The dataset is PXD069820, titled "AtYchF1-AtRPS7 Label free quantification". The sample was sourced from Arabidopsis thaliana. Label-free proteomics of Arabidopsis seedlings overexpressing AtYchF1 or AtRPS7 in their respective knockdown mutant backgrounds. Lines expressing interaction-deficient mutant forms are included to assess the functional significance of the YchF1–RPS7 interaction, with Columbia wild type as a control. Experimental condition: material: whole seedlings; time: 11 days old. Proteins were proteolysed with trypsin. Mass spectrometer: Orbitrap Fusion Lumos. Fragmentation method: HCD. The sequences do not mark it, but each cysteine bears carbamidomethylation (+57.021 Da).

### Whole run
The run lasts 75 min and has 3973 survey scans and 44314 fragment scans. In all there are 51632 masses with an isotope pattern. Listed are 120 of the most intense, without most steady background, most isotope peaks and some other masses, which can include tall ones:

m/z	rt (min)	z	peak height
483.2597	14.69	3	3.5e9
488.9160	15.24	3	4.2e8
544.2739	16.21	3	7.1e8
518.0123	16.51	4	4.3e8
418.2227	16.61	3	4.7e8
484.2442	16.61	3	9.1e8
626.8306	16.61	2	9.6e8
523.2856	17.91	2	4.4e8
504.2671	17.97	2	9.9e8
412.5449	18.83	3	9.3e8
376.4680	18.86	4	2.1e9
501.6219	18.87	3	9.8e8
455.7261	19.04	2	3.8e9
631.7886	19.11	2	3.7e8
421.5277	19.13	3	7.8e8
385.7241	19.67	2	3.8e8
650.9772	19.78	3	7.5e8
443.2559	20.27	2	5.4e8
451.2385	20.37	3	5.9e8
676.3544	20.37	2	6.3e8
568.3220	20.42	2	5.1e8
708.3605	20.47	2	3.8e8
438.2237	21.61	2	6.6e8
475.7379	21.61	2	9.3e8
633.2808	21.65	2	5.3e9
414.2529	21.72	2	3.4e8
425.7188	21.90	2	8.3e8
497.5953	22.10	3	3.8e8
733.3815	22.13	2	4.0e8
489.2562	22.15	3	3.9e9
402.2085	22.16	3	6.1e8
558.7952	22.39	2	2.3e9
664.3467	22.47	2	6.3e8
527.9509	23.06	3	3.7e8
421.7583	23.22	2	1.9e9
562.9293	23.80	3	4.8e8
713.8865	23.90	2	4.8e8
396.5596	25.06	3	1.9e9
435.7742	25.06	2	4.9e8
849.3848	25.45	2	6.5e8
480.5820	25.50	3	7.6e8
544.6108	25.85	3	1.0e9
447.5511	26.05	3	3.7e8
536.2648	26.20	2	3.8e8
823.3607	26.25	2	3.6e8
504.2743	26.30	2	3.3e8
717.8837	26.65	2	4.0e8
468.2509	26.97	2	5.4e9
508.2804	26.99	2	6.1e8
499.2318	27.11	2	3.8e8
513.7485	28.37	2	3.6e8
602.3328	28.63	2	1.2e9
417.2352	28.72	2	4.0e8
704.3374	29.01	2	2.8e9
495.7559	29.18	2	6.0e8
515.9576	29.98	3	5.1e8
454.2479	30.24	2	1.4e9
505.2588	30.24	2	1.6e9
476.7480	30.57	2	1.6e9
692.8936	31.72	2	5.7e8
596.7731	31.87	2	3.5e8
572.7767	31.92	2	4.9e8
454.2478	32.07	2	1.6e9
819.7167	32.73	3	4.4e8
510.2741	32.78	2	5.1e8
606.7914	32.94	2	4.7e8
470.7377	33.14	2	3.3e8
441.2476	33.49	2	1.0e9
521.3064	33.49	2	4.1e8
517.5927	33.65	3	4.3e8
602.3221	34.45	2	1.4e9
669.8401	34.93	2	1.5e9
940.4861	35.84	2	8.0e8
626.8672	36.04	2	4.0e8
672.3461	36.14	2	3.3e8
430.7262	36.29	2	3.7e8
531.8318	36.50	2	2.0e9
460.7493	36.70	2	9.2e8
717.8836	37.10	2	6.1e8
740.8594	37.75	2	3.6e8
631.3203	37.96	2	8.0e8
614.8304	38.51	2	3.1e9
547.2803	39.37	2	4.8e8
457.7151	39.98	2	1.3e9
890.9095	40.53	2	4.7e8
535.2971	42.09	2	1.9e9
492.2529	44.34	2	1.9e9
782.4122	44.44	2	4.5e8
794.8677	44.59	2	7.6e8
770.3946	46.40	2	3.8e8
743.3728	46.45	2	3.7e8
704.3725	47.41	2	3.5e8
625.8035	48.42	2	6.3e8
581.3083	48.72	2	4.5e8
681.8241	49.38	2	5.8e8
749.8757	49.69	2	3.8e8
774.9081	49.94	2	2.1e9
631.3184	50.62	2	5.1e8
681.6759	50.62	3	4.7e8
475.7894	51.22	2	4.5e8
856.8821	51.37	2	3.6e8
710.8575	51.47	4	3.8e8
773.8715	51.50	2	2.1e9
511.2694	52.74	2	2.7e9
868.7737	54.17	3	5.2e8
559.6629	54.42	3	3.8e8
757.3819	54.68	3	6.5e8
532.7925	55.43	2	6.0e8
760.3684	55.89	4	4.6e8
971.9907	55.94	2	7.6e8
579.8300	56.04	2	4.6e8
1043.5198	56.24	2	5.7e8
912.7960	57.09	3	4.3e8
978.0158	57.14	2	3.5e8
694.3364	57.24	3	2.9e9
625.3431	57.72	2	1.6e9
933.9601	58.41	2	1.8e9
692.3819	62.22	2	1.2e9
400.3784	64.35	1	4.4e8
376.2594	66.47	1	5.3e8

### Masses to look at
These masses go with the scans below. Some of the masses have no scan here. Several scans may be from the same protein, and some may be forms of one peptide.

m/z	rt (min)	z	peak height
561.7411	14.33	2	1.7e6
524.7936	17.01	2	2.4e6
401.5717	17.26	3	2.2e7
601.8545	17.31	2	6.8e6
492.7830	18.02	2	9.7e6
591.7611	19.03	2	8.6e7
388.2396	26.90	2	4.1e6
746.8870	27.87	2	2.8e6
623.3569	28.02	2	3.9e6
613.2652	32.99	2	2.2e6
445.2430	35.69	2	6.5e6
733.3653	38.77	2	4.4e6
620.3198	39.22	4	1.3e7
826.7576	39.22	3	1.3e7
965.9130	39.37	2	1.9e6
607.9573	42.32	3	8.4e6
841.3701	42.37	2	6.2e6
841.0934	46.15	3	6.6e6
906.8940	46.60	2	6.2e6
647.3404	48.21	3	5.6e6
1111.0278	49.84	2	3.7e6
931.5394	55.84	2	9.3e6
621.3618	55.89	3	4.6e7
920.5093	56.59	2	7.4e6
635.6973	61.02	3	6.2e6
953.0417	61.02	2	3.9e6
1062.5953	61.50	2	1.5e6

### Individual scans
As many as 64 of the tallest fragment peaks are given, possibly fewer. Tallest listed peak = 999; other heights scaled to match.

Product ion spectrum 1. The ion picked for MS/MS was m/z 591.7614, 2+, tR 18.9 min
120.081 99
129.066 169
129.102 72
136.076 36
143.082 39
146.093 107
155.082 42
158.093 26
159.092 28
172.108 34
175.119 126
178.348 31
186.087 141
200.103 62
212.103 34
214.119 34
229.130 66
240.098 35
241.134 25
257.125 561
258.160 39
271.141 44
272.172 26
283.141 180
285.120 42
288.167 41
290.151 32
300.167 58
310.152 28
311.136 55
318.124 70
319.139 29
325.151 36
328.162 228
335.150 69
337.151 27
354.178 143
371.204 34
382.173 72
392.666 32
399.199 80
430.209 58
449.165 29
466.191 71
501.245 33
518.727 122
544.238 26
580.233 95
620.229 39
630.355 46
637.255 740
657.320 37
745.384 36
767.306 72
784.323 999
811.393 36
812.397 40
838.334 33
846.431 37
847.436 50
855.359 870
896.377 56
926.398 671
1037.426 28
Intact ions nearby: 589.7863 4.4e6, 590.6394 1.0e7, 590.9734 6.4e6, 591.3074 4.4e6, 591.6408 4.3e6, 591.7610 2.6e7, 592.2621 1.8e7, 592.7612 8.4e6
Annotation: 175.119 y1; 335.150 y2; 466.191 y3; 580.233 y4; 637.255 y5; 784.323 y6; 392.666 y6^2; 855.359 y7; 926.398 y8; 129.066 b2; 257.125 b3; 328.162 b4; 399.199 b5; 158.093 y1-NH3; 318.124 y2-NH3; 449.165 y3-NH3; 620.229 y5-NH3; 838.334 y7-NH3; 1037.426 y9-NH3; 240.098 b3-NH3; 310.152 b4-H2O; 311.136 b4-NH3; 382.173 b5-NH3; 229.130 a3; 300.167 a4; 371.204 a5; 143.082 int. AA; 172.108 int. QA-CO; 186.087 int. GQ; 200.103 int. QA; 271.141 int. QAA; 290.151 int. AAF; 319.139 int. FGN; 120.081 F immonium
Leading candidate: AGQAAFGNMCR, probability 99%
Source protein: Large ribosomal subunit protein uL4z (RPL4A, Q9SF40) (or a close relative)
Another precursor seems to contribute: KGENDLPGLTDTEKPR/3 at m/z 590.64, with 272.172 y2; 544.238 b5; 630.355 y5; 657.320 b6; 745.384 y6; 811.393 b8; 846.431 y7

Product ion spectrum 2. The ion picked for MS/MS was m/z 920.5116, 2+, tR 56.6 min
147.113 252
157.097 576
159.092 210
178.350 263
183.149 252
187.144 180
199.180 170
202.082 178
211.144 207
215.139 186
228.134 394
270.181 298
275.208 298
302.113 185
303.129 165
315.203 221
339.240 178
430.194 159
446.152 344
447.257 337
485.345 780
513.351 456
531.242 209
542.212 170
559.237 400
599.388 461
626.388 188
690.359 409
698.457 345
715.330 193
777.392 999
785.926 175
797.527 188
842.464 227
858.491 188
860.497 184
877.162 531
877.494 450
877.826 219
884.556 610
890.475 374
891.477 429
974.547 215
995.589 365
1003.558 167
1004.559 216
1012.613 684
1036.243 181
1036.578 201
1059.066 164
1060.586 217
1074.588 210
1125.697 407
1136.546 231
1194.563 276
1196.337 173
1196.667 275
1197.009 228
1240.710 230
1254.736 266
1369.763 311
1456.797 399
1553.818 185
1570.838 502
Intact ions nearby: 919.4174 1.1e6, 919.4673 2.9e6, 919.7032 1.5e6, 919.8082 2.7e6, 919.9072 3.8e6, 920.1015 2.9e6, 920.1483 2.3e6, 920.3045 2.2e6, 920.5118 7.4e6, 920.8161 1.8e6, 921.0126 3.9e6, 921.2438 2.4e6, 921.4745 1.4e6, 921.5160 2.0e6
Annotation: 147.113 y1; 275.208 y2; 485.345 y4; 599.388 y5; 698.457 y6; 797.527 y7; 884.556 y8; 1012.613 y9; 1125.697 y10; 1254.736 y11; 1369.763 y12; 1456.797 y13; 1570.838 y14; 785.926 y14^2; 842.464 y15^2; 157.097 b1; 270.181 b2; 715.330 b6; 995.589 y9-NH3; 1553.818 y14-NH3; 339.240 int. PIK; 430.194 int. INSD; 446.152 int. NSDE
Leading candidate: (carb)-IINSDEIQSVVNPIKK, probability 85%
Source protein: Large ribosomal subunit protein uL4z (RPL4A, Q9SF40)

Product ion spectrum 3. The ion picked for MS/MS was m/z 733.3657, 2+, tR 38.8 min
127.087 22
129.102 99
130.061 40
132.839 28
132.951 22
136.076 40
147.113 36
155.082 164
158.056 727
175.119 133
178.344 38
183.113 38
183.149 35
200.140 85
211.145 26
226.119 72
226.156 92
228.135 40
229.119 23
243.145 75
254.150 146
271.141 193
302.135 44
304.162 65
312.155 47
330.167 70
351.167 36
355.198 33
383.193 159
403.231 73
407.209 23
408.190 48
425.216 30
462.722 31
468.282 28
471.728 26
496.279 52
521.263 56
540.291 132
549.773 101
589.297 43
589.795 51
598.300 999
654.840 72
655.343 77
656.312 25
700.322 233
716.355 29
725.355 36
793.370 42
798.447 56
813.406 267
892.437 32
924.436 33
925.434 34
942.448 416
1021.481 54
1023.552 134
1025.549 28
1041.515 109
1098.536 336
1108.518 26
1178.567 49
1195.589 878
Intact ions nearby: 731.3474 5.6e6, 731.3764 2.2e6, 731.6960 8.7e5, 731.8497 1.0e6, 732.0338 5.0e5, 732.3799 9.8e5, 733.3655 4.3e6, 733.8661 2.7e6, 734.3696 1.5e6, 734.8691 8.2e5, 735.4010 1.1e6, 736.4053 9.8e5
Annotation: 175.119 y1; 304.162 y2; 403.231 y3; 540.291 y4; 700.322 y5; 813.406 y6; 407.209 y6^2; 942.448 y7; 471.728 y7^2; 1041.515 y8; 521.263 y8^2; 1098.536 y9; 549.773 y9^2; 1195.589 y10; 598.300 y10^2; 654.840 y11^2; 158.056 b1; 271.141 b2; 425.216 b4; 924.436 y7-H2O; 462.722 y7-H2O^2; 1178.567 y10-NH3; 589.297 y10-H2O^2; 351.167 b3-NH3; 408.190 b4-NH3; 130.061 a1; 243.145 a2; 127.087 int. PG-CO; 155.082 int. PG; 183.149 int. LP-CO; 211.145 int. LP; 229.119 int. VE; 254.150 int. PGV; 383.193 int. PGVE; 496.279 int. PGVEL; 656.312 int. PGVELC; 589.795 y10-H2O^2 iso1; 655.343 y11^2 iso1; 925.434 y7-H2O iso1
Leading candidate: (carb)-NLPGVELCHVER, probability 85%
Source protein: Large ribosomal subunit protein uL4z (RPL4A, Q9SF40) (or a close relative)

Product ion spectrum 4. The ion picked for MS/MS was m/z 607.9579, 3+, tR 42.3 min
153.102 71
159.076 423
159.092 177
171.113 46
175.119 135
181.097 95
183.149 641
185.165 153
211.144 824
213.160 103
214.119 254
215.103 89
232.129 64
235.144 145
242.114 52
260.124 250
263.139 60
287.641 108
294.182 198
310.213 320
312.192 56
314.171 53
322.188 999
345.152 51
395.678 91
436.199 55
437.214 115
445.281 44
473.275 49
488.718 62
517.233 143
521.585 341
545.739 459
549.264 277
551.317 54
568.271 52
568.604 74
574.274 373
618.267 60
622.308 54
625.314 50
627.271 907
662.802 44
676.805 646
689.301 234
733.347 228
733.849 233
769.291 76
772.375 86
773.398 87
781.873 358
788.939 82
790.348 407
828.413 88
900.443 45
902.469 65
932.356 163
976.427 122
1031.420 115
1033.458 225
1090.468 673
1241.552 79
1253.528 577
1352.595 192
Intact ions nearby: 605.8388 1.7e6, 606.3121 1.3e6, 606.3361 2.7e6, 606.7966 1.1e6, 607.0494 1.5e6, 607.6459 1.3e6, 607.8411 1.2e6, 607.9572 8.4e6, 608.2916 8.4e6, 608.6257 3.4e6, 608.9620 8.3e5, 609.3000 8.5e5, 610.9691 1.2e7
Annotation: 175.119 y1; 322.188 y2; 437.214 y3; 574.274 y4; 287.641 y4^2; 689.301 y5; 345.152 y5^2; 790.348 y6; 395.678 y6^2; 976.427 y7; 488.718 y7^2; 1033.458 y8; 517.233 y8^2; 1090.468 y9; 545.739 y9^2; 1253.528 y10; 627.271 y10^2; 1352.595 y11; 676.805 y11^2; 733.347 y12^2; 781.873 y13^2; 521.585 y13^3; 159.076 b2; 260.124 b3; 618.267 y10-H2O^2; 242.114 b3-H2O; 551.317 b6-H2O; 232.129 a3; 183.149 int. PL-CO; 185.165 int. LV-CO; 211.144 int. PL; 213.160 int. LV; 235.144 int. VY-CO; 263.139 int. VY; 294.182 int. TPL-H2O; 310.213 int. PLV; 312.192 int. TPL; 473.275 int. PLVY; 159.092 W immonium; 733.849 y12^2 iso1
Leading candidate: TGTPLVYGGWTDHDFR, probability 99%
Source protein: EP1-like glycoprotein 1 (At1g78820, Q9ZVA1)

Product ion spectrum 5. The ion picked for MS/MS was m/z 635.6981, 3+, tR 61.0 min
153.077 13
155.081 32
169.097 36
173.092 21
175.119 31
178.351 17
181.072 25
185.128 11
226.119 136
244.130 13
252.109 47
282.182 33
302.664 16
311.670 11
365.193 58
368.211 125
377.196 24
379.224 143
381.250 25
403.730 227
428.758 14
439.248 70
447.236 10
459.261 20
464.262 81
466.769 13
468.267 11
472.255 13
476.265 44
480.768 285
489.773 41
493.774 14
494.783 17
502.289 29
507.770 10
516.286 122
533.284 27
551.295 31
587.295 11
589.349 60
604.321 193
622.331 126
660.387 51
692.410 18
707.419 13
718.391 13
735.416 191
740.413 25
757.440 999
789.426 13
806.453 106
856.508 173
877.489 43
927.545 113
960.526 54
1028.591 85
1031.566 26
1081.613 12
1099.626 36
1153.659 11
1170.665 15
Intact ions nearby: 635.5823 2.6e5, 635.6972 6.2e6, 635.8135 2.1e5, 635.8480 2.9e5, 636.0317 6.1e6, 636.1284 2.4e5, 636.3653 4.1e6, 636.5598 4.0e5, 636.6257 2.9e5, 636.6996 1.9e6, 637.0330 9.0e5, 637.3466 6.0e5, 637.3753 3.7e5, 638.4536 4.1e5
Annotation: 175.119 y1; 377.196 y3; 476.265 y4; 589.349 y5; 660.387 y6; 757.440 y7; 379.224 y7^2; 856.508 y8; 428.758 y8^2; 927.545 y9; 1028.591 y10; 1099.626 y11; 1170.665 y12; 181.072 b1; 252.109 b2; 365.193 b3; 464.262 b4; 551.295 b5; 622.331 b6; 311.670 b6^2; 735.416 b7; 368.211 b7^2; 806.453 b8; 403.730 b8^2; 877.489 b9; 439.248 b9^2; 489.773 b10^2; 740.413 y7-NH3; 1081.613 y11-H2O; 533.284 b5-H2O; 604.321 b6-H2O; 302.664 b6-H2O^2; 960.526 b10-H2O; 480.768 b10-H2O^2; 1031.566 b11-H2O; 516.286 b11-H2O^2; 153.077 a1; 707.419 a7; 155.081 int. AT-H2O; 169.097 int. PA; 173.092 int. AT; 185.128 int. AI; 226.119 int. AAT-H2O; 244.130 int. AAT; 282.182 int. PAL; 381.250 int. VPAL
Leading candidate: (carb)-HAIVSAIAATAVPALVMAR, probability 85%
Source protein: Large ribosomal subunit protein uL4z (RPL4A, Q9SF40) (or a close relative)

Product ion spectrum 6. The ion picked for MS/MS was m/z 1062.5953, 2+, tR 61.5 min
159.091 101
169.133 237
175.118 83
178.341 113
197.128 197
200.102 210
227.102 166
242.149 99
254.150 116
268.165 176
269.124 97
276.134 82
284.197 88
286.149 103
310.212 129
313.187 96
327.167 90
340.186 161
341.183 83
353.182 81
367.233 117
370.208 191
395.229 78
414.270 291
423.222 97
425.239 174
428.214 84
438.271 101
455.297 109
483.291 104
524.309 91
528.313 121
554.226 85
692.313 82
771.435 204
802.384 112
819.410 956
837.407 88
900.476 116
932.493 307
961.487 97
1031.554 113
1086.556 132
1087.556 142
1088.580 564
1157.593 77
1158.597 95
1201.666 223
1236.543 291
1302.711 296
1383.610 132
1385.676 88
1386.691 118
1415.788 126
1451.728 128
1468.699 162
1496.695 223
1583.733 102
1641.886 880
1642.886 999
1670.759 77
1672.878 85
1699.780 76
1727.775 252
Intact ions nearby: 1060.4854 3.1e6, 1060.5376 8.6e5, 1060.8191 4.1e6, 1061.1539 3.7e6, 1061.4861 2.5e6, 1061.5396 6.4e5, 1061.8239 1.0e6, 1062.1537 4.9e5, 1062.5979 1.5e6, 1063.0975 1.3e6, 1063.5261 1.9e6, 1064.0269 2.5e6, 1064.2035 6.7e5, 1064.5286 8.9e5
Annotation: 175.118 y1; 819.410 y8; 932.493 y9; 1031.554 y10; 1088.580 y11; 1201.666 y12; 1302.711 y13; 1415.788 y14; 1641.886 y16; 200.102 b2; 313.187 b3; 370.208 b4; 483.291 b5; 286.149 y2-NH3; 802.384 y8-NH3; 353.182 b4-NH3; 455.297 a5; 268.165 int. GLP; 284.197 int. LGL; 310.212 int. VIP; 340.186 int. LPE; 367.233 int. GVIP; 1642.886 y16 iso1
Leading candidate: AQLGLPELTLGVIPGFGGTQR, probability 99%
Source protein: Peroxisomal fatty acid beta-oxidation multifunctional protein AIM1 (AIM1, Q9ZPI6)

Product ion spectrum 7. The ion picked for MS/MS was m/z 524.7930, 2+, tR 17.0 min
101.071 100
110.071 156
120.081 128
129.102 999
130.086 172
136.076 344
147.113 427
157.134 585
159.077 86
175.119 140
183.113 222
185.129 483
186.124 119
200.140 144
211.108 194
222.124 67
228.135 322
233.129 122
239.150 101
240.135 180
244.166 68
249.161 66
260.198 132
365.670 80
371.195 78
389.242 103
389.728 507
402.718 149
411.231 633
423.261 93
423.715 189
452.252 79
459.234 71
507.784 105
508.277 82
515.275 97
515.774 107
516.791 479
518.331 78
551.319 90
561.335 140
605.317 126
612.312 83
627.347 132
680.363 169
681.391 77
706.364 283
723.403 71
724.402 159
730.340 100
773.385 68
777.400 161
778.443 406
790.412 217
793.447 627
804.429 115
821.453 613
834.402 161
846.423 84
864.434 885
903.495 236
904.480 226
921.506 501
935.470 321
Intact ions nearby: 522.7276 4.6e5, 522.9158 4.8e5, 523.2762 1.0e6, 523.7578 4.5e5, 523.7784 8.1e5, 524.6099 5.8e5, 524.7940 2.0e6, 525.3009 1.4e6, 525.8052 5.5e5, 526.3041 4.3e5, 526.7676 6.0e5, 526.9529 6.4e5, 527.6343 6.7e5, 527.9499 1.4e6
Annotation: 147.113 y1; 561.335 y5; 724.402 y6; 821.453 y7; 411.231 y7^2; 228.135 b2; 129.102 y1-H2O; 130.086 y1-NH3; 804.429 y7-NH3; 402.718 y7-NH3^2; 211.108 b2-NH3; 200.140 a2; 136.076 Y immonium
Leading candidate: LNPYAK(carb)TAK, probability 85%
Source protein: Large ribosomal subunit protein uL4z (RPL4A, Q9SF40) (or a close relative)

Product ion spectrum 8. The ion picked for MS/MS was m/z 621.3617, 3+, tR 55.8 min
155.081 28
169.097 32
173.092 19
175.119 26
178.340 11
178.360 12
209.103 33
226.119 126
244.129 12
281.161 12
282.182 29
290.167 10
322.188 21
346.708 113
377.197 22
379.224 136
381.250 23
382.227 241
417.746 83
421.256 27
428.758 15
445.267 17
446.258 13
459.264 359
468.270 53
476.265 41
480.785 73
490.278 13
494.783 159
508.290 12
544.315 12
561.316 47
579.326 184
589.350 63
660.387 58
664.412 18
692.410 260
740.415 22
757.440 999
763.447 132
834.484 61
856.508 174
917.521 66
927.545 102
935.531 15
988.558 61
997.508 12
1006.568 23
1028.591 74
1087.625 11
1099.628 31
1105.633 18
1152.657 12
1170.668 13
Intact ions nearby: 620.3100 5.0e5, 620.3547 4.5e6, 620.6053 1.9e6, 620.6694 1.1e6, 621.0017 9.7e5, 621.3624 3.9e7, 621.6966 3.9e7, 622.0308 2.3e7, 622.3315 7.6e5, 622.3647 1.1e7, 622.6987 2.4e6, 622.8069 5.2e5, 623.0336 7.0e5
Relative to scan 5, the neutral mass is about 43.01 Da lighter. The peaks in common include scan 5's y7, y7^2, y8, y8^2, y9, y10, y11 and y12. Shifted by that mass: scan 5's b2 to 209.103, b3 to 322.188, b4 to 421.256, b5 to 508.290, b6 to 579.326.
Annotation: 175.119 y1; 377.197 y3; 476.265 y4; 589.350 y5; 660.387 y6; 757.440 y7; 379.224 y7^2; 856.508 y8; 428.758 y8^2; 927.545 y9; 1028.591 y10; 1099.628 y11; 1170.668 y12; 209.103 b2; 322.188 b3; 421.256 b4; 508.290 b5; 579.326 b6; 290.167 b6^2; 692.410 b7; 346.708 b7^2; 763.447 b8; 382.227 b8^2; 834.484 b9; 417.746 b9^2; 935.531 b10; 468.270 b10^2; 1006.568 b11; 1105.633 b12; 740.415 y7-NH3; 1152.657 y12-H2O; 490.278 b5-H2O; 561.316 b6-H2O; 281.161 b6-H2O^2; 917.521 b10-H2O; 459.264 b10-H2O^2; 988.558 b11-H2O; 494.783 b11-H2O^2; 1087.625 b12-H2O; 544.315 b12-H2O^2; 664.412 a7; 155.081 int. AT-H2O; 169.097 int. PA; 173.092 int. AT; 226.119 int. AAT-H2O; 244.129 int. AAT; 282.182 int. PAL; 381.250 int. VPAL
Leading candidate: HAIVSAIAATAVPALVMAR, probability 99%
Source protein: Large ribosomal subunit protein uL4z (RPL4A, Q9SF40) (or a close relative)

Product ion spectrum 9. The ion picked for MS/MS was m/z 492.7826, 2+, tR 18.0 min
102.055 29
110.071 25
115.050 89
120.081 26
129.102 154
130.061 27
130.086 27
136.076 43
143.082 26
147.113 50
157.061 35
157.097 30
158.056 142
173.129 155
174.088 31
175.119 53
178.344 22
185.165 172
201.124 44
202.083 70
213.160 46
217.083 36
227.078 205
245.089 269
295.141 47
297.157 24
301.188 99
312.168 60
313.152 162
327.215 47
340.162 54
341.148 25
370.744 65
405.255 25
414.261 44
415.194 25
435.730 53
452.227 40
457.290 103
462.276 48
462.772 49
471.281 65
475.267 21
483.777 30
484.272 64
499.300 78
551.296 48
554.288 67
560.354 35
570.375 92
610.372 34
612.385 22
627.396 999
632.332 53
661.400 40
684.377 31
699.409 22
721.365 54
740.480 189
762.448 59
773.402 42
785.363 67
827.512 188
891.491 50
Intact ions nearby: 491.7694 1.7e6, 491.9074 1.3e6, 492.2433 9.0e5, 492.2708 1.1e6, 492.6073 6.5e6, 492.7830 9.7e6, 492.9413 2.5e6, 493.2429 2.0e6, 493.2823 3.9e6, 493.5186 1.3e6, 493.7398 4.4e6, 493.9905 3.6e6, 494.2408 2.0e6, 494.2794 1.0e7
Annotation: 147.113 y1; 301.188 y3; 457.290 y4; 570.375 y5; 627.396 y6; 740.480 y7; 370.744 y7^2; 827.512 y8; 414.261 y8^2; 158.056 b1; 245.089 b2; 415.194 b4; 684.377 b6; 129.102 y1-H2O; 130.086 y1-NH3; 610.372 y6-NH3; 405.255 y8-H2O^2; 227.078 b2-H2O; 340.162 b3-H2O; 341.148 b3-NH3; 130.061 a1; 483.777 precursor-H2O^2; 484.272 precursor-NH3^2; 173.129 int. SI-CO; 201.124 int. SI; 327.215 int. GIR
Leading candidate: (carb)-NSIGIRPGK, probability 85%
Source protein: Large ribosomal subunit protein uL4z (RPL4A, Q9SF40) (or a close relative)

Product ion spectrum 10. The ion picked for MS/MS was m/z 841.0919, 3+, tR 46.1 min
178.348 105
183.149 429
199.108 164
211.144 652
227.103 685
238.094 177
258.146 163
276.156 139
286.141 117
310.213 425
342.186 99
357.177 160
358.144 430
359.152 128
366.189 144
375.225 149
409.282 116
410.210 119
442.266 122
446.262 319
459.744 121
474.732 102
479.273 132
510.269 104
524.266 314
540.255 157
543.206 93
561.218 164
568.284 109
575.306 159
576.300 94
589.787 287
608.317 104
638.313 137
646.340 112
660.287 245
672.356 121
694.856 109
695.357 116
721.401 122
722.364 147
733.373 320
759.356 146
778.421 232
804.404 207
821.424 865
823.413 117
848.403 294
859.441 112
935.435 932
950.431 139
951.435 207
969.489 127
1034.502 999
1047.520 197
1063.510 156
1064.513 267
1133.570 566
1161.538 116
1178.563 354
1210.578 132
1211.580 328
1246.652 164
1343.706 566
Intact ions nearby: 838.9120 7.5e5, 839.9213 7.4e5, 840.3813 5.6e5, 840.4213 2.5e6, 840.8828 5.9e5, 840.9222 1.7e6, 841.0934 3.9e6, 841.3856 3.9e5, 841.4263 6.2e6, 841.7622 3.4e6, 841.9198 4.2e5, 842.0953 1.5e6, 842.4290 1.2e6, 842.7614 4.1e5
Annotation: 276.156 y2; 375.225 y3; 446.262 y4; 575.306 y5; 646.340 y6; 733.373 y7; 848.403 y8; 935.435 y9; 1034.502 y10; 1133.570 y11; 1246.652 y12; 1343.706 y13; 672.356 y13^2; 238.094 b2; 366.189 b3; 479.273 b4; 608.317 b5; 722.364 b6; 821.424 b7; 459.744 b8^2; 1047.520 b9; 524.266 b9^2; 1178.563 b10; 589.787 b10^2; 638.313 b11^2; 694.856 b12^2; 258.146 y2-H2O; 804.404 b7-NH3; 1161.538 b10-NH3; 183.149 int. PL-CO; 199.108 int. PE-CO; 211.144 int. PL; 227.103 int. PE; 310.213 int. PLV; 342.186 int. MPL; 357.177 int. IEN; 358.144 int. PEM; 409.282 int. PLVV; 568.284 int. PEMPL; 695.357 b12^2 iso1
Leading candidate: (carb)-GHKIENVPEMPLVVSDSAEAVEK, probability 80% or GHK(carb)IENVPEMPLVVSDSAEAVEK, probability 5%
The doubt is over which residue is modified.
Source protein: Large ribosomal subunit protein uL4z (RPL4A, Q9SF40) (or a close relative)

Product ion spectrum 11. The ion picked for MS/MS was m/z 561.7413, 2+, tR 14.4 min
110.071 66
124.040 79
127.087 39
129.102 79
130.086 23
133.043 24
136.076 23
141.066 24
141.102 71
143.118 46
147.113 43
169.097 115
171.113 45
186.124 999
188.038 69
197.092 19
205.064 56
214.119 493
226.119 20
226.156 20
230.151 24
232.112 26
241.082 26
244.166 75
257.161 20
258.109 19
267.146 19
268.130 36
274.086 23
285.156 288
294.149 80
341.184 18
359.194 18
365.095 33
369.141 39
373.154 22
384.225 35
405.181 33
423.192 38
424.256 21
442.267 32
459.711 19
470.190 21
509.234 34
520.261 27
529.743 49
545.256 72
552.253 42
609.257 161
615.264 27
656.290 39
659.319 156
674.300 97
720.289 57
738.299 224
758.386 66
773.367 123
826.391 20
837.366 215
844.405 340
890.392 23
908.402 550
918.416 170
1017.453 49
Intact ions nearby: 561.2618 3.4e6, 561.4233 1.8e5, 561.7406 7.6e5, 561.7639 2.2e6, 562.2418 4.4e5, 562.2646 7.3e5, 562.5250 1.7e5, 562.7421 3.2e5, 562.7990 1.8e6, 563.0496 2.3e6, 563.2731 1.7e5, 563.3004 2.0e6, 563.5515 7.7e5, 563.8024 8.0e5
Annotation: 147.113 y1; 244.166 y2; 442.267 y4; 659.319 y6; 758.386 y7; 918.416 y8; 459.711 y8^2; 205.064 b2; 365.095 b3; 129.102 y1-H2O; 130.086 y1-NH3; 226.156 y2-H2O; 424.256 y4-H2O; 141.066 b2-CH4SO; 529.743 precursor-CH4SO^2; 133.043 C(cam) immonium
Leading candidate: GM(ox)CVGCPTPK, probability 90%
Source protein: EP1-like glycoprotein 1 (At1g78820, Q9ZVA1)
Another precursor seems to contribute: NVAVEGEEM(ox)K/2 at m/z 561.26, with 214.119 b2; 285.156 b3; 294.149 y2; 384.225 b4; 423.192 y3; 609.257 y5; 738.299 y6; 837.366 y7; 908.402 y8

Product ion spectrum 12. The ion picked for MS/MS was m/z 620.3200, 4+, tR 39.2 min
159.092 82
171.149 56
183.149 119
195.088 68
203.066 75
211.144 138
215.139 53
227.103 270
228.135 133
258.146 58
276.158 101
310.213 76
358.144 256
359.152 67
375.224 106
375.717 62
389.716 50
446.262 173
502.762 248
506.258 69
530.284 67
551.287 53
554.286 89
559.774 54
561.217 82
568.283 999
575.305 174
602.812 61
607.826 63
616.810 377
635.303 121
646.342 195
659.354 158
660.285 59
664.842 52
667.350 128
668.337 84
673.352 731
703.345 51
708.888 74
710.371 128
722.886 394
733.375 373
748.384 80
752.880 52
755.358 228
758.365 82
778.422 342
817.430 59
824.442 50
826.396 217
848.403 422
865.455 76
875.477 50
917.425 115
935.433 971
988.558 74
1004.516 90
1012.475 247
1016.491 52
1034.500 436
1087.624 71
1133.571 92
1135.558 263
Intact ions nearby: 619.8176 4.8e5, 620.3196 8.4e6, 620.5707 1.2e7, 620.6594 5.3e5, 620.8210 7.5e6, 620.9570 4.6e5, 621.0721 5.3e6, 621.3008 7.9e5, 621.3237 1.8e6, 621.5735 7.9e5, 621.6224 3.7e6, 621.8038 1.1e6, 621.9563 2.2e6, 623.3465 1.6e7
Annotation: 276.158 y2; 375.224 y3; 446.262 y4; 575.305 y5; 646.342 y6; 733.375 y7; 848.403 y8; 935.433 y9; 1034.500 y10; 1133.571 y11; 195.088 b2; 778.422 b7; 389.716 b7^2; 875.477 b8; 1004.516 b9; 502.762 b9^2; 1135.558 b10; 568.283 b10^2; 616.810 b11^2; 673.352 b12^2; 722.886 b13^2; 258.146 y2-H2O; 917.425 y9-H2O; 1016.491 y10-H2O; 559.774 b10-NH3^2; 664.842 b12-NH3^2; 183.149 int. PL-CO; 203.066 int. SD; 211.144 int. PL; 227.103 int. PE; 310.213 int. PLV; 358.144 int. PEM; 667.350 int. PEMPLV
Leading candidate: GHKIENVPEMPLVVSDSAEAVEK, probability 99%
Source protein: Large ribosomal subunit protein uL4z (RPL4A, Q9SF40) (or a close relative)

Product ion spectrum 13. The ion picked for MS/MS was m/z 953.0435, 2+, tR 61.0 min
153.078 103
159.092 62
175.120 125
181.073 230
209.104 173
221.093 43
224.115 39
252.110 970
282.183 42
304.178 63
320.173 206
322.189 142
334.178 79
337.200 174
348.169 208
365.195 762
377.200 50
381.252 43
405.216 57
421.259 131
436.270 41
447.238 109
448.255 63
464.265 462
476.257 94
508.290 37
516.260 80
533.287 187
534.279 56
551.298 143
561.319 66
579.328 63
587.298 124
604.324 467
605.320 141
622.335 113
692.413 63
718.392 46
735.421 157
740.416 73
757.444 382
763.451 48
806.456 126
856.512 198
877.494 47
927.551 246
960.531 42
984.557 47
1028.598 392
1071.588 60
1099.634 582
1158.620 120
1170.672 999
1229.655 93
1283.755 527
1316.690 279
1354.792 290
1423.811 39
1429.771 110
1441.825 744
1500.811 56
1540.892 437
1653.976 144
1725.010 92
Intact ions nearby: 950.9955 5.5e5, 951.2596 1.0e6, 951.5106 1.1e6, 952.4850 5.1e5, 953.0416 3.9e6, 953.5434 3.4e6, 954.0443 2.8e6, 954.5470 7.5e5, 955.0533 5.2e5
The same neutral mass as scan 5, in a different charge state and at about the same time. The peaks in common include that scan's y1, y3, y7, y8, y9, y10, y11 and y12.
Annotation: 175.120 y1; 377.200 y3; 757.444 y7; 856.512 y8; 927.551 y9; 1028.598 y10; 1099.634 y11; 1170.672 y12; 1283.755 y13; 1354.792 y14; 1441.825 y15; 1540.892 y16; 1653.976 y17; 1725.010 y18; 181.073 b1; 252.110 b2; 365.195 b3; 464.265 b4; 551.298 b5; 622.335 b6; 735.421 b7; 806.456 b8; 877.494 b9; 740.416 y7-NH3; 1423.811 y15-H2O; 533.287 b5-H2O; 604.324 b6-H2O; 960.531 b10-H2O; 153.078 a1; 224.115 a2; 337.200 a3; 436.270 a4; 282.183 int. PAL; 381.252 int. VPAL
Leading candidate: (carb)-HAIVSAIAATAVPALVMAR, probability 90%
Source protein: Large ribosomal subunit protein uL4z (RPL4A, Q9SF40) (or a close relative)

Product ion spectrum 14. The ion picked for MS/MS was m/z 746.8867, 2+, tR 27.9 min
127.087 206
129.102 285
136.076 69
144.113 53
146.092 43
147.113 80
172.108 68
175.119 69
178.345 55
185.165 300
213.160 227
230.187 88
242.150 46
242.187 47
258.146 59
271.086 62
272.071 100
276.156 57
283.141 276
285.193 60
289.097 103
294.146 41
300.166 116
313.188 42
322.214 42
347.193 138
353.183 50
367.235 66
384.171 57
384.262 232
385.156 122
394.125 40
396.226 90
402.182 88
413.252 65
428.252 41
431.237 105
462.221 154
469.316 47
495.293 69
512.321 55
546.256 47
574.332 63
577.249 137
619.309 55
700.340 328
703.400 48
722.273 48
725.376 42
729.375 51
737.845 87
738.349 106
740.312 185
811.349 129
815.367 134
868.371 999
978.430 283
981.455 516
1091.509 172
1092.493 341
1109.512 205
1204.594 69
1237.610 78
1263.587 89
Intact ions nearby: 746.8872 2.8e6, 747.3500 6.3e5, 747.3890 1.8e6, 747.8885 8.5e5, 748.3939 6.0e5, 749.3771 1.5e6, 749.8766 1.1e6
Annotation: 147.113 y1; 276.156 y2; 347.193 y3; 462.221 y4; 577.249 y5; 740.312 y6; 811.349 y7; 868.371 y8; 981.455 y9; 1109.512 y10; 213.160 b2; 384.262 b3; 512.321 b4; 129.102 y1-H2O; 258.146 y2-H2O; 1091.509 y10-H2O; 1092.493 y10-NH3; 546.256 y10-H2O^2; 1263.587 y11-NH3; 367.235 b3-NH3; 495.293 b4-NH3; 185.165 a2; 242.150 int. QI; 285.193 int. LK(carb); 300.166 int. K(carb)Q; 394.125 int. YDD; 413.252 int. LK(carb)Q; 136.076 Y immonium
Leading candidate: VLK(carb)QIGAYDDAEK, probability 60% or (carb)-VLKQIGAYDDAEK, probability 30%
The doubt is over which residue is modified.
Source protein: Large ribosomal subunit protein uL4z (RPL4A, Q9SF40) (or a close relative)

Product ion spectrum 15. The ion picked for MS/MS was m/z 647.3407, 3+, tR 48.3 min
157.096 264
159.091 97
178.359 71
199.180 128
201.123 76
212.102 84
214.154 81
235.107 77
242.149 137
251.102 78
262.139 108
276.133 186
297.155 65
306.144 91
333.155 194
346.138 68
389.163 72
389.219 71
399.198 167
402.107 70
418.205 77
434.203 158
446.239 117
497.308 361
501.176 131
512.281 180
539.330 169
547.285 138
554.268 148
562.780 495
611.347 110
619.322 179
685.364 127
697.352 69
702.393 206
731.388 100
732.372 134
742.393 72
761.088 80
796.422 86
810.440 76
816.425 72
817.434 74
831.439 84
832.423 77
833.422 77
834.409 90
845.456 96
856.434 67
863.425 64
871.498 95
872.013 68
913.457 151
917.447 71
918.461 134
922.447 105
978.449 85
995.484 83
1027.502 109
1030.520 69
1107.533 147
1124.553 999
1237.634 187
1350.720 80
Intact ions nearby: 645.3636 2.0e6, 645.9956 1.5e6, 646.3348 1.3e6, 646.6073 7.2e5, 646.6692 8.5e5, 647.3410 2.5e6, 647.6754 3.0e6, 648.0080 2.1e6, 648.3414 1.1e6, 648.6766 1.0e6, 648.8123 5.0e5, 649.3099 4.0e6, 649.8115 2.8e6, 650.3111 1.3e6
Annotation: 262.139 y2; 399.198 y3; 512.281 y4; 611.347 y5; 742.393 y6; 856.434 y7; 913.457 y8; 1027.502 y9; 1124.553 y10; 562.780 y10^2; 1237.634 y11; 619.322 y11^2; 1350.720 y12; 157.096 b2; 1107.533 y10-NH3; 554.268 y10-NH3^2; 833.422 y15-NH3^2; 297.155 b4-H2O; 685.364 b7-H2O; 201.123 int. VT; 212.102 int. PN; 214.154 int. QI-CO; 242.149 int. QI; 276.133 int. FQ; 306.144 int. TGF; 333.155 int. GFQ; 389.219 int. FQI; 434.203 int. TGFQ; 446.239 int. GFQI
Leading candidate: GVTGFQILPNGNMVLHDK, probability 99%
Source protein: EP1-like glycoprotein 1 (At1g78820, Q9ZVA1)

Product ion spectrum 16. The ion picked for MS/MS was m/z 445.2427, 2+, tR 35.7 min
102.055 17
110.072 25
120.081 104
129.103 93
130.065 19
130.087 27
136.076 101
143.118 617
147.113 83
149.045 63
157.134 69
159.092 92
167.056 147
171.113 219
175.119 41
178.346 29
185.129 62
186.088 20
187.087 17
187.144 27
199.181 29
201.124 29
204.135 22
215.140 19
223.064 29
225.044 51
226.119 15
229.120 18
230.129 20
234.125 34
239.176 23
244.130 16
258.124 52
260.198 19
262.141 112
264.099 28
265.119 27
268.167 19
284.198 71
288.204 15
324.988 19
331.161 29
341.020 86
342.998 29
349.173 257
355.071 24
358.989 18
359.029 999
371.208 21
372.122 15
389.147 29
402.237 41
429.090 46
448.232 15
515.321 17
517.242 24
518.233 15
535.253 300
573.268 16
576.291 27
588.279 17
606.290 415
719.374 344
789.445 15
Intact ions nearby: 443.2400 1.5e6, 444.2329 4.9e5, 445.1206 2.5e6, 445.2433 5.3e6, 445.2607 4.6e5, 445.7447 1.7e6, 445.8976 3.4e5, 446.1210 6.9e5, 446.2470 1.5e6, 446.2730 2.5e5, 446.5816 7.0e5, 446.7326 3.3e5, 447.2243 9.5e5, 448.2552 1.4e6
Annotation: 147.113 y1; 262.141 y2; 349.173 y3; 535.253 y4; 606.290 y5; 719.374 y6; 171.113 b2; 284.198 b3; 129.103 y1-H2O; 130.087 y1-NH3; 244.130 y2-H2O; 331.161 y3-H2O; 517.242 y4-H2O; 588.279 y5-H2O; 143.118 a2; 157.134 int. LA-CO; 185.129 int. LA; 230.129 int. AW-CO; 258.124 int. AW; 371.208 int. LAW; 389.147 int. WSD; 159.092 W immonium
Leading candidate: GLLAWSDK, probability 99%
Source protein: EP1-like glycoprotein 1 (At1g78820, Q9ZVA1)

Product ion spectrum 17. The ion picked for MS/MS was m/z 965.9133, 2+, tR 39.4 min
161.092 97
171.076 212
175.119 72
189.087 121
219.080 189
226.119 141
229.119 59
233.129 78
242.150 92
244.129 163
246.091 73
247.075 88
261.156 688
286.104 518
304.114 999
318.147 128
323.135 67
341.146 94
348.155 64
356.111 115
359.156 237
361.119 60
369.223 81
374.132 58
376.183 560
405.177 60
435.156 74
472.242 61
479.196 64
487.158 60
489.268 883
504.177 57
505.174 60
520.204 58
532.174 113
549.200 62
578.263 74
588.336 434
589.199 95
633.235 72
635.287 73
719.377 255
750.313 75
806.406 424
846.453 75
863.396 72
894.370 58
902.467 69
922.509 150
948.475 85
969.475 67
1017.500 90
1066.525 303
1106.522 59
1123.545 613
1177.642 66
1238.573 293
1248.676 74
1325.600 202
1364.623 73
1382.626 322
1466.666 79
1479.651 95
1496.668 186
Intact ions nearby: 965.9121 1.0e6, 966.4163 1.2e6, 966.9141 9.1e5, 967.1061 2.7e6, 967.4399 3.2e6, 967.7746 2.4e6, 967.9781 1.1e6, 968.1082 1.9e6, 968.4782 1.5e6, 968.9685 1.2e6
Annotation: 261.156 y2; 376.183 y3; 489.268 y4; 588.336 y5; 719.377 y6; 806.406 y7; 969.475 y8; 1066.525 y9; 1123.545 y10; 1238.573 y11; 1325.600 y12; 1382.626 y13; 1496.668 y14; 189.087 b2; 304.114 b3; 435.156 b4; 549.200 b5; 244.129 y2-NH3; 359.156 y3-NH3; 472.242 y4-NH3; 1106.522 y10-NH3; 1364.623 y13-H2O; 1479.651 y14-NH3; 171.076 b2-H2O; 286.104 b3-H2O; 532.174 b5-NH3; 589.199 b6-NH3; 161.092 a2; 219.080 int. SM; 229.119 int. LD; 246.091 int. MN; 247.075 int. DM; 318.147 int. GPY; 348.155 int. PYS; 361.119 int. DMN; 374.132 int. NGSD; 405.177 int. GPYS; 479.196 int. PYSM; 578.263 int. PYSMV
Leading candidate: TSDMNGSDGPYSMVLDNK, probability 99%
Source protein: EP1-like glycoprotein 1 (At1g78820, Q9ZVA1)

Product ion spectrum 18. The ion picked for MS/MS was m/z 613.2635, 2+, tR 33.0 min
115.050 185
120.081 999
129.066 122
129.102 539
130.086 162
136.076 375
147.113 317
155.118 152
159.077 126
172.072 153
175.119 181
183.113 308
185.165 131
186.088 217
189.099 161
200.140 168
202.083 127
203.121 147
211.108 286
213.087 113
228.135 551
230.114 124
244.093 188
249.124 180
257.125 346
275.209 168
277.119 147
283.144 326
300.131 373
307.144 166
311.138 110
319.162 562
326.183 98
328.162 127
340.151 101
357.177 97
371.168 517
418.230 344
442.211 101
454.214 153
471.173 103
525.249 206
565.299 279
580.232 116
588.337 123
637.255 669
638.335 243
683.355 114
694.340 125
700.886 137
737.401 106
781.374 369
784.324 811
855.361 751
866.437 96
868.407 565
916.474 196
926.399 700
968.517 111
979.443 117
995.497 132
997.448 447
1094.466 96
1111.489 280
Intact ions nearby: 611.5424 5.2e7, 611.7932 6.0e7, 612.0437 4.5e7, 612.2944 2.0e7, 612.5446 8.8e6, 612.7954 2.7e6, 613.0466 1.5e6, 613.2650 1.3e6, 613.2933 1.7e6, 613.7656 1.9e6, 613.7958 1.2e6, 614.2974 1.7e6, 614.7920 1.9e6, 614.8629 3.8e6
Relative to scan 1, this peptide measures about 43.00 Da heavier. The peaks in common include that scan's y1, y4, y5, y6, y7 and y8. Moved by the same mass: scan 1's b2 to 172.072, b3 to 300.131, b4 to 371.168.
Annotation: 175.119 y1; 580.232 y4; 637.255 y5; 784.324 y6; 855.361 y7; 926.399 y8; 1111.489 y10; 115.050 b1; 172.072 b2; 300.131 b3; 371.168 b4; 257.125 int. GQA; 328.162 int. GQAA; 120.081 F immonium
Leading candidate: (carb)-AGQAAFGNMCR, probability 90%
Source protein: Large ribosomal subunit protein uL4z (RPL4A, Q9SF40) (or a close relative)

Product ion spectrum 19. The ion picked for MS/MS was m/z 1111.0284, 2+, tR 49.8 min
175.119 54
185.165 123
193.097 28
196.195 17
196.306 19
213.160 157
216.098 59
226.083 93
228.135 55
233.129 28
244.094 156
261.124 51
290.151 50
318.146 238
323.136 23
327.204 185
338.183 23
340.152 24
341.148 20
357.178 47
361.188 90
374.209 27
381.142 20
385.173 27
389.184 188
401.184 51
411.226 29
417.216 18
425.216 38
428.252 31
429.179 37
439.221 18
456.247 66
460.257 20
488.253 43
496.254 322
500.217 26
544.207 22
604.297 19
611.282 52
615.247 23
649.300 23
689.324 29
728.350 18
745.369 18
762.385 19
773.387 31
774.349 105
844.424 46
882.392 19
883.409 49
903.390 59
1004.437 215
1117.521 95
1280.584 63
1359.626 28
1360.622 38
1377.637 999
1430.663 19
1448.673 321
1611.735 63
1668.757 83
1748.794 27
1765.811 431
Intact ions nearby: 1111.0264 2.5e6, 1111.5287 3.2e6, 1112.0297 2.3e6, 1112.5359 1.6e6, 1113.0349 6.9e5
Annotation: 175.119 y1; 338.183 y2; 425.216 y3; 496.254 y4; 611.282 y5; 774.349 y6; 903.390 y7; 1004.437 y8; 1117.521 y9; 1280.584 y10; 1377.637 y11; 689.324 y11^2; 1448.673 y12; 1611.735 y13; 1668.757 y14; 1765.811 y15; 883.409 y15^2; 213.160 b2; 327.204 b3; 456.247 b4; 773.387 b7; 844.424 b8; 1359.626 y11-H2O; 1360.622 y11-NH3; 1748.794 y15-NH3; 439.221 b4-NH3; 185.165 a2; 428.252 a4; 216.098 int. NE-CO; 226.083 int. NE-H2O; 228.135 int. LN; 233.129 int. PY-CO; 244.094 int. NE; 261.124 int. PY; 318.146 int. PGY; 323.136 int. NEP-H2O; 341.148 int. NEP; 357.178 int. LNE; 374.209 int. PYI; 389.184 int. PGYA; 604.297 int. PYITE; 649.300 int. PGYAPY
Leading candidate: VLNEPGYAPYITEYDASYR, probability 99%
Source protein: EP1-like glycoprotein 1 (At1g78820, Q9ZVA1)

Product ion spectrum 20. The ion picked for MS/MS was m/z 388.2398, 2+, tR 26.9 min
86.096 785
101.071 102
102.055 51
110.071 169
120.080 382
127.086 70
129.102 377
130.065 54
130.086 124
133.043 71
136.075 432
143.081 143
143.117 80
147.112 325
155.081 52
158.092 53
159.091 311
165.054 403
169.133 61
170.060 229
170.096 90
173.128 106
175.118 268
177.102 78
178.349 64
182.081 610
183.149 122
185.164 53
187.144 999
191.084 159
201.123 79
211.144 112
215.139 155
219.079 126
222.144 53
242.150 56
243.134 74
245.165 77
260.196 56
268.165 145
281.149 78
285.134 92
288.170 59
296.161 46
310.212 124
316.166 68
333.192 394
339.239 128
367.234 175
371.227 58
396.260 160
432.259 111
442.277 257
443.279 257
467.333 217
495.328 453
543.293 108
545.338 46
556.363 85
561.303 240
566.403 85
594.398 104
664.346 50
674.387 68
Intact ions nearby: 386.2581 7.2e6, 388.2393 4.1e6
Annotation: 182.081 y1; 281.149 y2; 396.260 b4; 495.328 b5; 594.398 b6; 467.333 a5; 566.403 a6; 268.165 int. GPL; 310.212 int. PLV; 367.234 int. GPLV; 86.096 L/I immonium; 136.075 Y immonium
Leading candidate: KGPLVVY, probability 75%
Source protein: Large ribosomal subunit protein uL4z (RPL4A, Q9SF40), if the peptide is right

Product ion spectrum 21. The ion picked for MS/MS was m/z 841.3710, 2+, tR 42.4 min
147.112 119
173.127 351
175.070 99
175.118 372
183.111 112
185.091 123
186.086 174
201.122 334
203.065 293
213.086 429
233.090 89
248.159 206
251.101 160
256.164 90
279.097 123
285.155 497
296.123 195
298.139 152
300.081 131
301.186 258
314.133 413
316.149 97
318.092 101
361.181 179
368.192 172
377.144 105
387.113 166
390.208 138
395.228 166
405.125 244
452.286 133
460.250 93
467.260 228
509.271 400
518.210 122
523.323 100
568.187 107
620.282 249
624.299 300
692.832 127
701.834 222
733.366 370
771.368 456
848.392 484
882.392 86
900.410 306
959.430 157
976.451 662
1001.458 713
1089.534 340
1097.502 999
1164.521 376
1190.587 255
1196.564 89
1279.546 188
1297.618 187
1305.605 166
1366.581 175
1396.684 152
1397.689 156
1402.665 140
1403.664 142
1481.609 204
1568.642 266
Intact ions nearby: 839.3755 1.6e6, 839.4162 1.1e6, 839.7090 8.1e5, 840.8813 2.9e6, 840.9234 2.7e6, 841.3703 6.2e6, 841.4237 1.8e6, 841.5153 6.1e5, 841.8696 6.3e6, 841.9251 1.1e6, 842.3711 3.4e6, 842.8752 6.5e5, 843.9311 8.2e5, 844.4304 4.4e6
Annotation: 147.112 y1; 248.159 y2; 395.228 y3; 509.271 y4; 624.299 y5; 771.368 y6; 900.410 y7; 1001.458 y8; 1164.521 y9; 1279.546 y10; 1366.581 y11; 1481.609 y12; 1568.642 y13; 201.122 b2; 316.149 b3; 518.210 b5; 882.392 y7-H2O; 183.111 b2-H2O; 298.139 b3-H2O; 173.127 a2; 300.081 int. DSD-H2O; 318.092 int. DSD; 377.144 int. FDN; 405.125 int. SDSD
Leading candidate: ISDSDYTEFDNFTK, probability 90%
Source protein: Large ribosomal subunit protein uL4z (RPL4A, Q9SF40) (or a close relative)

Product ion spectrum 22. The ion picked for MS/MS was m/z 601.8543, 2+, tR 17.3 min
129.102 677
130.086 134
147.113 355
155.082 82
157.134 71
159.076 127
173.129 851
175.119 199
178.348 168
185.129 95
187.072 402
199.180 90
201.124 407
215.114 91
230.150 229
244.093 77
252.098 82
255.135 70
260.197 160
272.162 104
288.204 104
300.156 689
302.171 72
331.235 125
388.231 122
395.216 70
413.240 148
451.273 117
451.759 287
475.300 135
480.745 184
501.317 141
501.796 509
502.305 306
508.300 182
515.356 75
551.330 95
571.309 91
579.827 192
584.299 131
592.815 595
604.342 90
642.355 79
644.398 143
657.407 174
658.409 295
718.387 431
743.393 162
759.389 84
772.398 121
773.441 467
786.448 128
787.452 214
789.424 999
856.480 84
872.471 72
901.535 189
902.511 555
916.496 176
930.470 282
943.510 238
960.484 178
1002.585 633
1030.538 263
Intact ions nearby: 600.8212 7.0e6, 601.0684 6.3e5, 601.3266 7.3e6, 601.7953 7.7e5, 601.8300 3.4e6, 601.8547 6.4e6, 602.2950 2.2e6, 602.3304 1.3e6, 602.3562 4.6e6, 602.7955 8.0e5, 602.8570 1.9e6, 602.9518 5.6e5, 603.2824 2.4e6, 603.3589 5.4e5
Annotation: 147.113 y1; 260.197 y2; 331.235 y3; 515.356 y5; 644.398 y6; 773.441 y7; 901.535 y8; 451.273 y8^2; 1002.585 y9; 501.796 y9^2; 551.330 y10^2; 201.124 b2; 302.171 b3; 759.389 b7; 872.471 b8; 943.510 b9; 129.102 y1-H2O; 130.086 y1-NH3; 413.240 b4-NH3; 173.129 a2
Leading candidate: TVTKEEALAIK, probability 99%
Source protein: Large ribosomal subunit protein uL4z (RPL4A, Q9SF40)
Another precursor seems to contribute: DALLANEATKR/2 at m/z 601.33, with 175.119 y1; 187.072 b2; 300.156 b3; 475.300 y4; 604.342 y5; 718.387 y6; 789.424 y7; 902.511 y8

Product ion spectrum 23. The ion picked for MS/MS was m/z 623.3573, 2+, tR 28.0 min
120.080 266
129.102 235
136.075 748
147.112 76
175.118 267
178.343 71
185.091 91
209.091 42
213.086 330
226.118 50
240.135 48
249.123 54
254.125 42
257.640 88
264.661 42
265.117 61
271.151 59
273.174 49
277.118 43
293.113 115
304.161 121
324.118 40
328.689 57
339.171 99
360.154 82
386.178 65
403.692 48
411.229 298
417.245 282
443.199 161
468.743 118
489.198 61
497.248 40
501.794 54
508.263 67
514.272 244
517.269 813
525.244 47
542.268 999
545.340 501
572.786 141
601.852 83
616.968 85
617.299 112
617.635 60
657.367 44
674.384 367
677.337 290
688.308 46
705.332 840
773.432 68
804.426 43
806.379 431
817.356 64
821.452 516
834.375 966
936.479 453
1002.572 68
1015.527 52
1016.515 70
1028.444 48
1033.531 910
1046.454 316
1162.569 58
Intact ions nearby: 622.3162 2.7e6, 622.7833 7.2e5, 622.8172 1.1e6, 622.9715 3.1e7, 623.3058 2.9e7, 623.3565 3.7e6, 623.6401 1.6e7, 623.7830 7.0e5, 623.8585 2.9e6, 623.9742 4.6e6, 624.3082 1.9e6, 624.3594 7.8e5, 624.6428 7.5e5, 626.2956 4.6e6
Annotation: no assignments
Leading candidate: unidentified

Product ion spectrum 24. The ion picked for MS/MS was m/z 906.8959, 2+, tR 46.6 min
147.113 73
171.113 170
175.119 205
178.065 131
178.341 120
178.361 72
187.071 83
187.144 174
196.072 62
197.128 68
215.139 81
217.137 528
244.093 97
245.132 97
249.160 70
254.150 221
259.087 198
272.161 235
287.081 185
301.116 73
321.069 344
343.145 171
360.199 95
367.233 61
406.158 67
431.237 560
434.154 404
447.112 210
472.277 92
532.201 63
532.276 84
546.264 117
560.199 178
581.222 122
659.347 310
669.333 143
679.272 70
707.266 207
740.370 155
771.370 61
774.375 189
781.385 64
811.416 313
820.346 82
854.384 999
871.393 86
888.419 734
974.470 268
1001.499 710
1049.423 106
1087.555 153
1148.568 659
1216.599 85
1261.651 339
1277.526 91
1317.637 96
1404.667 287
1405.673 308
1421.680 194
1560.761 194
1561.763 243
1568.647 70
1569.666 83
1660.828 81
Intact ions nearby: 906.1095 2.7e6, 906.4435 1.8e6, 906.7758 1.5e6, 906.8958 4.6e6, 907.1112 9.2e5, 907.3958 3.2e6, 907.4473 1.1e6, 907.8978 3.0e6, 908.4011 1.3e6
Annotation: no assignments
Leading candidate: no peptide assigned

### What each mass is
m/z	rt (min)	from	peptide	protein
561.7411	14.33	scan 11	GM(ox)CVGCPTPK	At1g78820
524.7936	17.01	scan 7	LNPYAK(carb)TAK	RPL4A (or a close relative)
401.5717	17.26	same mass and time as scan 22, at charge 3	TVTKEEALAIK	RPL4A
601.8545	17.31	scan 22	TVTKEEALAIK	RPL4A
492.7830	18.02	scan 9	(carb)-NSIGIRPGK	RPL4A (or a close relative)
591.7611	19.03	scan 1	AGQAAFGNMCR	RPL4A (or a close relative)
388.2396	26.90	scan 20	KGPLVVY (uncertain)	RPL4A, if the peptide is right
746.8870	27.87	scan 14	VLK(carb)QIGAYDDAEK (site uncertain)	RPL4A (or a close relative)
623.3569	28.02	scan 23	unknown	-
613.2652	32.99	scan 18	(carb)-AGQAAFGNMCR	RPL4A (or a close relative)
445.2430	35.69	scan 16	GLLAWSDK	At1g78820
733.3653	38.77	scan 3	(carb)-NLPGVELCHVER	RPL4A (or a close relative)
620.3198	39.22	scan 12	GHKIENVPEMPLVVSDSAEAVEK	RPL4A (or a close relative)
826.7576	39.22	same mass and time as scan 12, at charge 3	GHKIENVPEMPLVVSDSAEAVEK	RPL4A (or a close relative)
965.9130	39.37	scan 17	TSDMNGSDGPYSMVLDNK	At1g78820
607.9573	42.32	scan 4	TGTPLVYGGWTDHDFR	At1g78820
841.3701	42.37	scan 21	ISDSDYTEFDNFTK	RPL4A (or a close relative)
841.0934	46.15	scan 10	(carb)-GHKIENVPEMPLVVSDSAEAVEK (site uncertain)	RPL4A (or a close relative)
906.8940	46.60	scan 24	unknown	-
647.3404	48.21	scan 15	GVTGFQILPNGNMVLHDK	At1g78820
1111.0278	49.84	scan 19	VLNEPGYAPYITEYDASYR	At1g78820
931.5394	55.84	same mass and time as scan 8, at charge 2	HAIVSAIAATAVPALVMAR	RPL4A (or a close relative)
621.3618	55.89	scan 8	HAIVSAIAATAVPALVMAR	RPL4A (or a close relative)
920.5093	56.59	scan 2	(carb)-IINSDEIQSVVNPIKK	RPL4A
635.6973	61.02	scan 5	(carb)-HAIVSAIAATAVPALVMAR	RPL4A (or a close relative)
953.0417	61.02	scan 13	(carb)-HAIVSAIAATAVPALVMAR	RPL4A (or a close relative)
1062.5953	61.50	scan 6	AQLGLPELTLGVIPGFGGTQR	AIM1

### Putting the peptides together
- Scans 1, 2, 3, 5, 7, 8, 9, 10, 12, 13, 14, 18, 21 and 22: 10 peptides of Large ribosomal subunit protein uL4z (RPL4A, Q9SF40). These scans cover residues 92-102, 127-168, 175-187, 190-198, 229-240, 298-313, 334-342, 366-376 and 387-400 of its 406 residues. 8 of the peptides could also come from a close relative. Scan 20 may belong here too.
- Scans 4, 11, 15, 16, 17 and 19: 6 peptides of EP1-like glycoprotein 1 (At1g78820, Q9ZVA1). These scans cover residues 32-50, 136-153, 187-204, 213-228 and 347-364 of its 455 residues.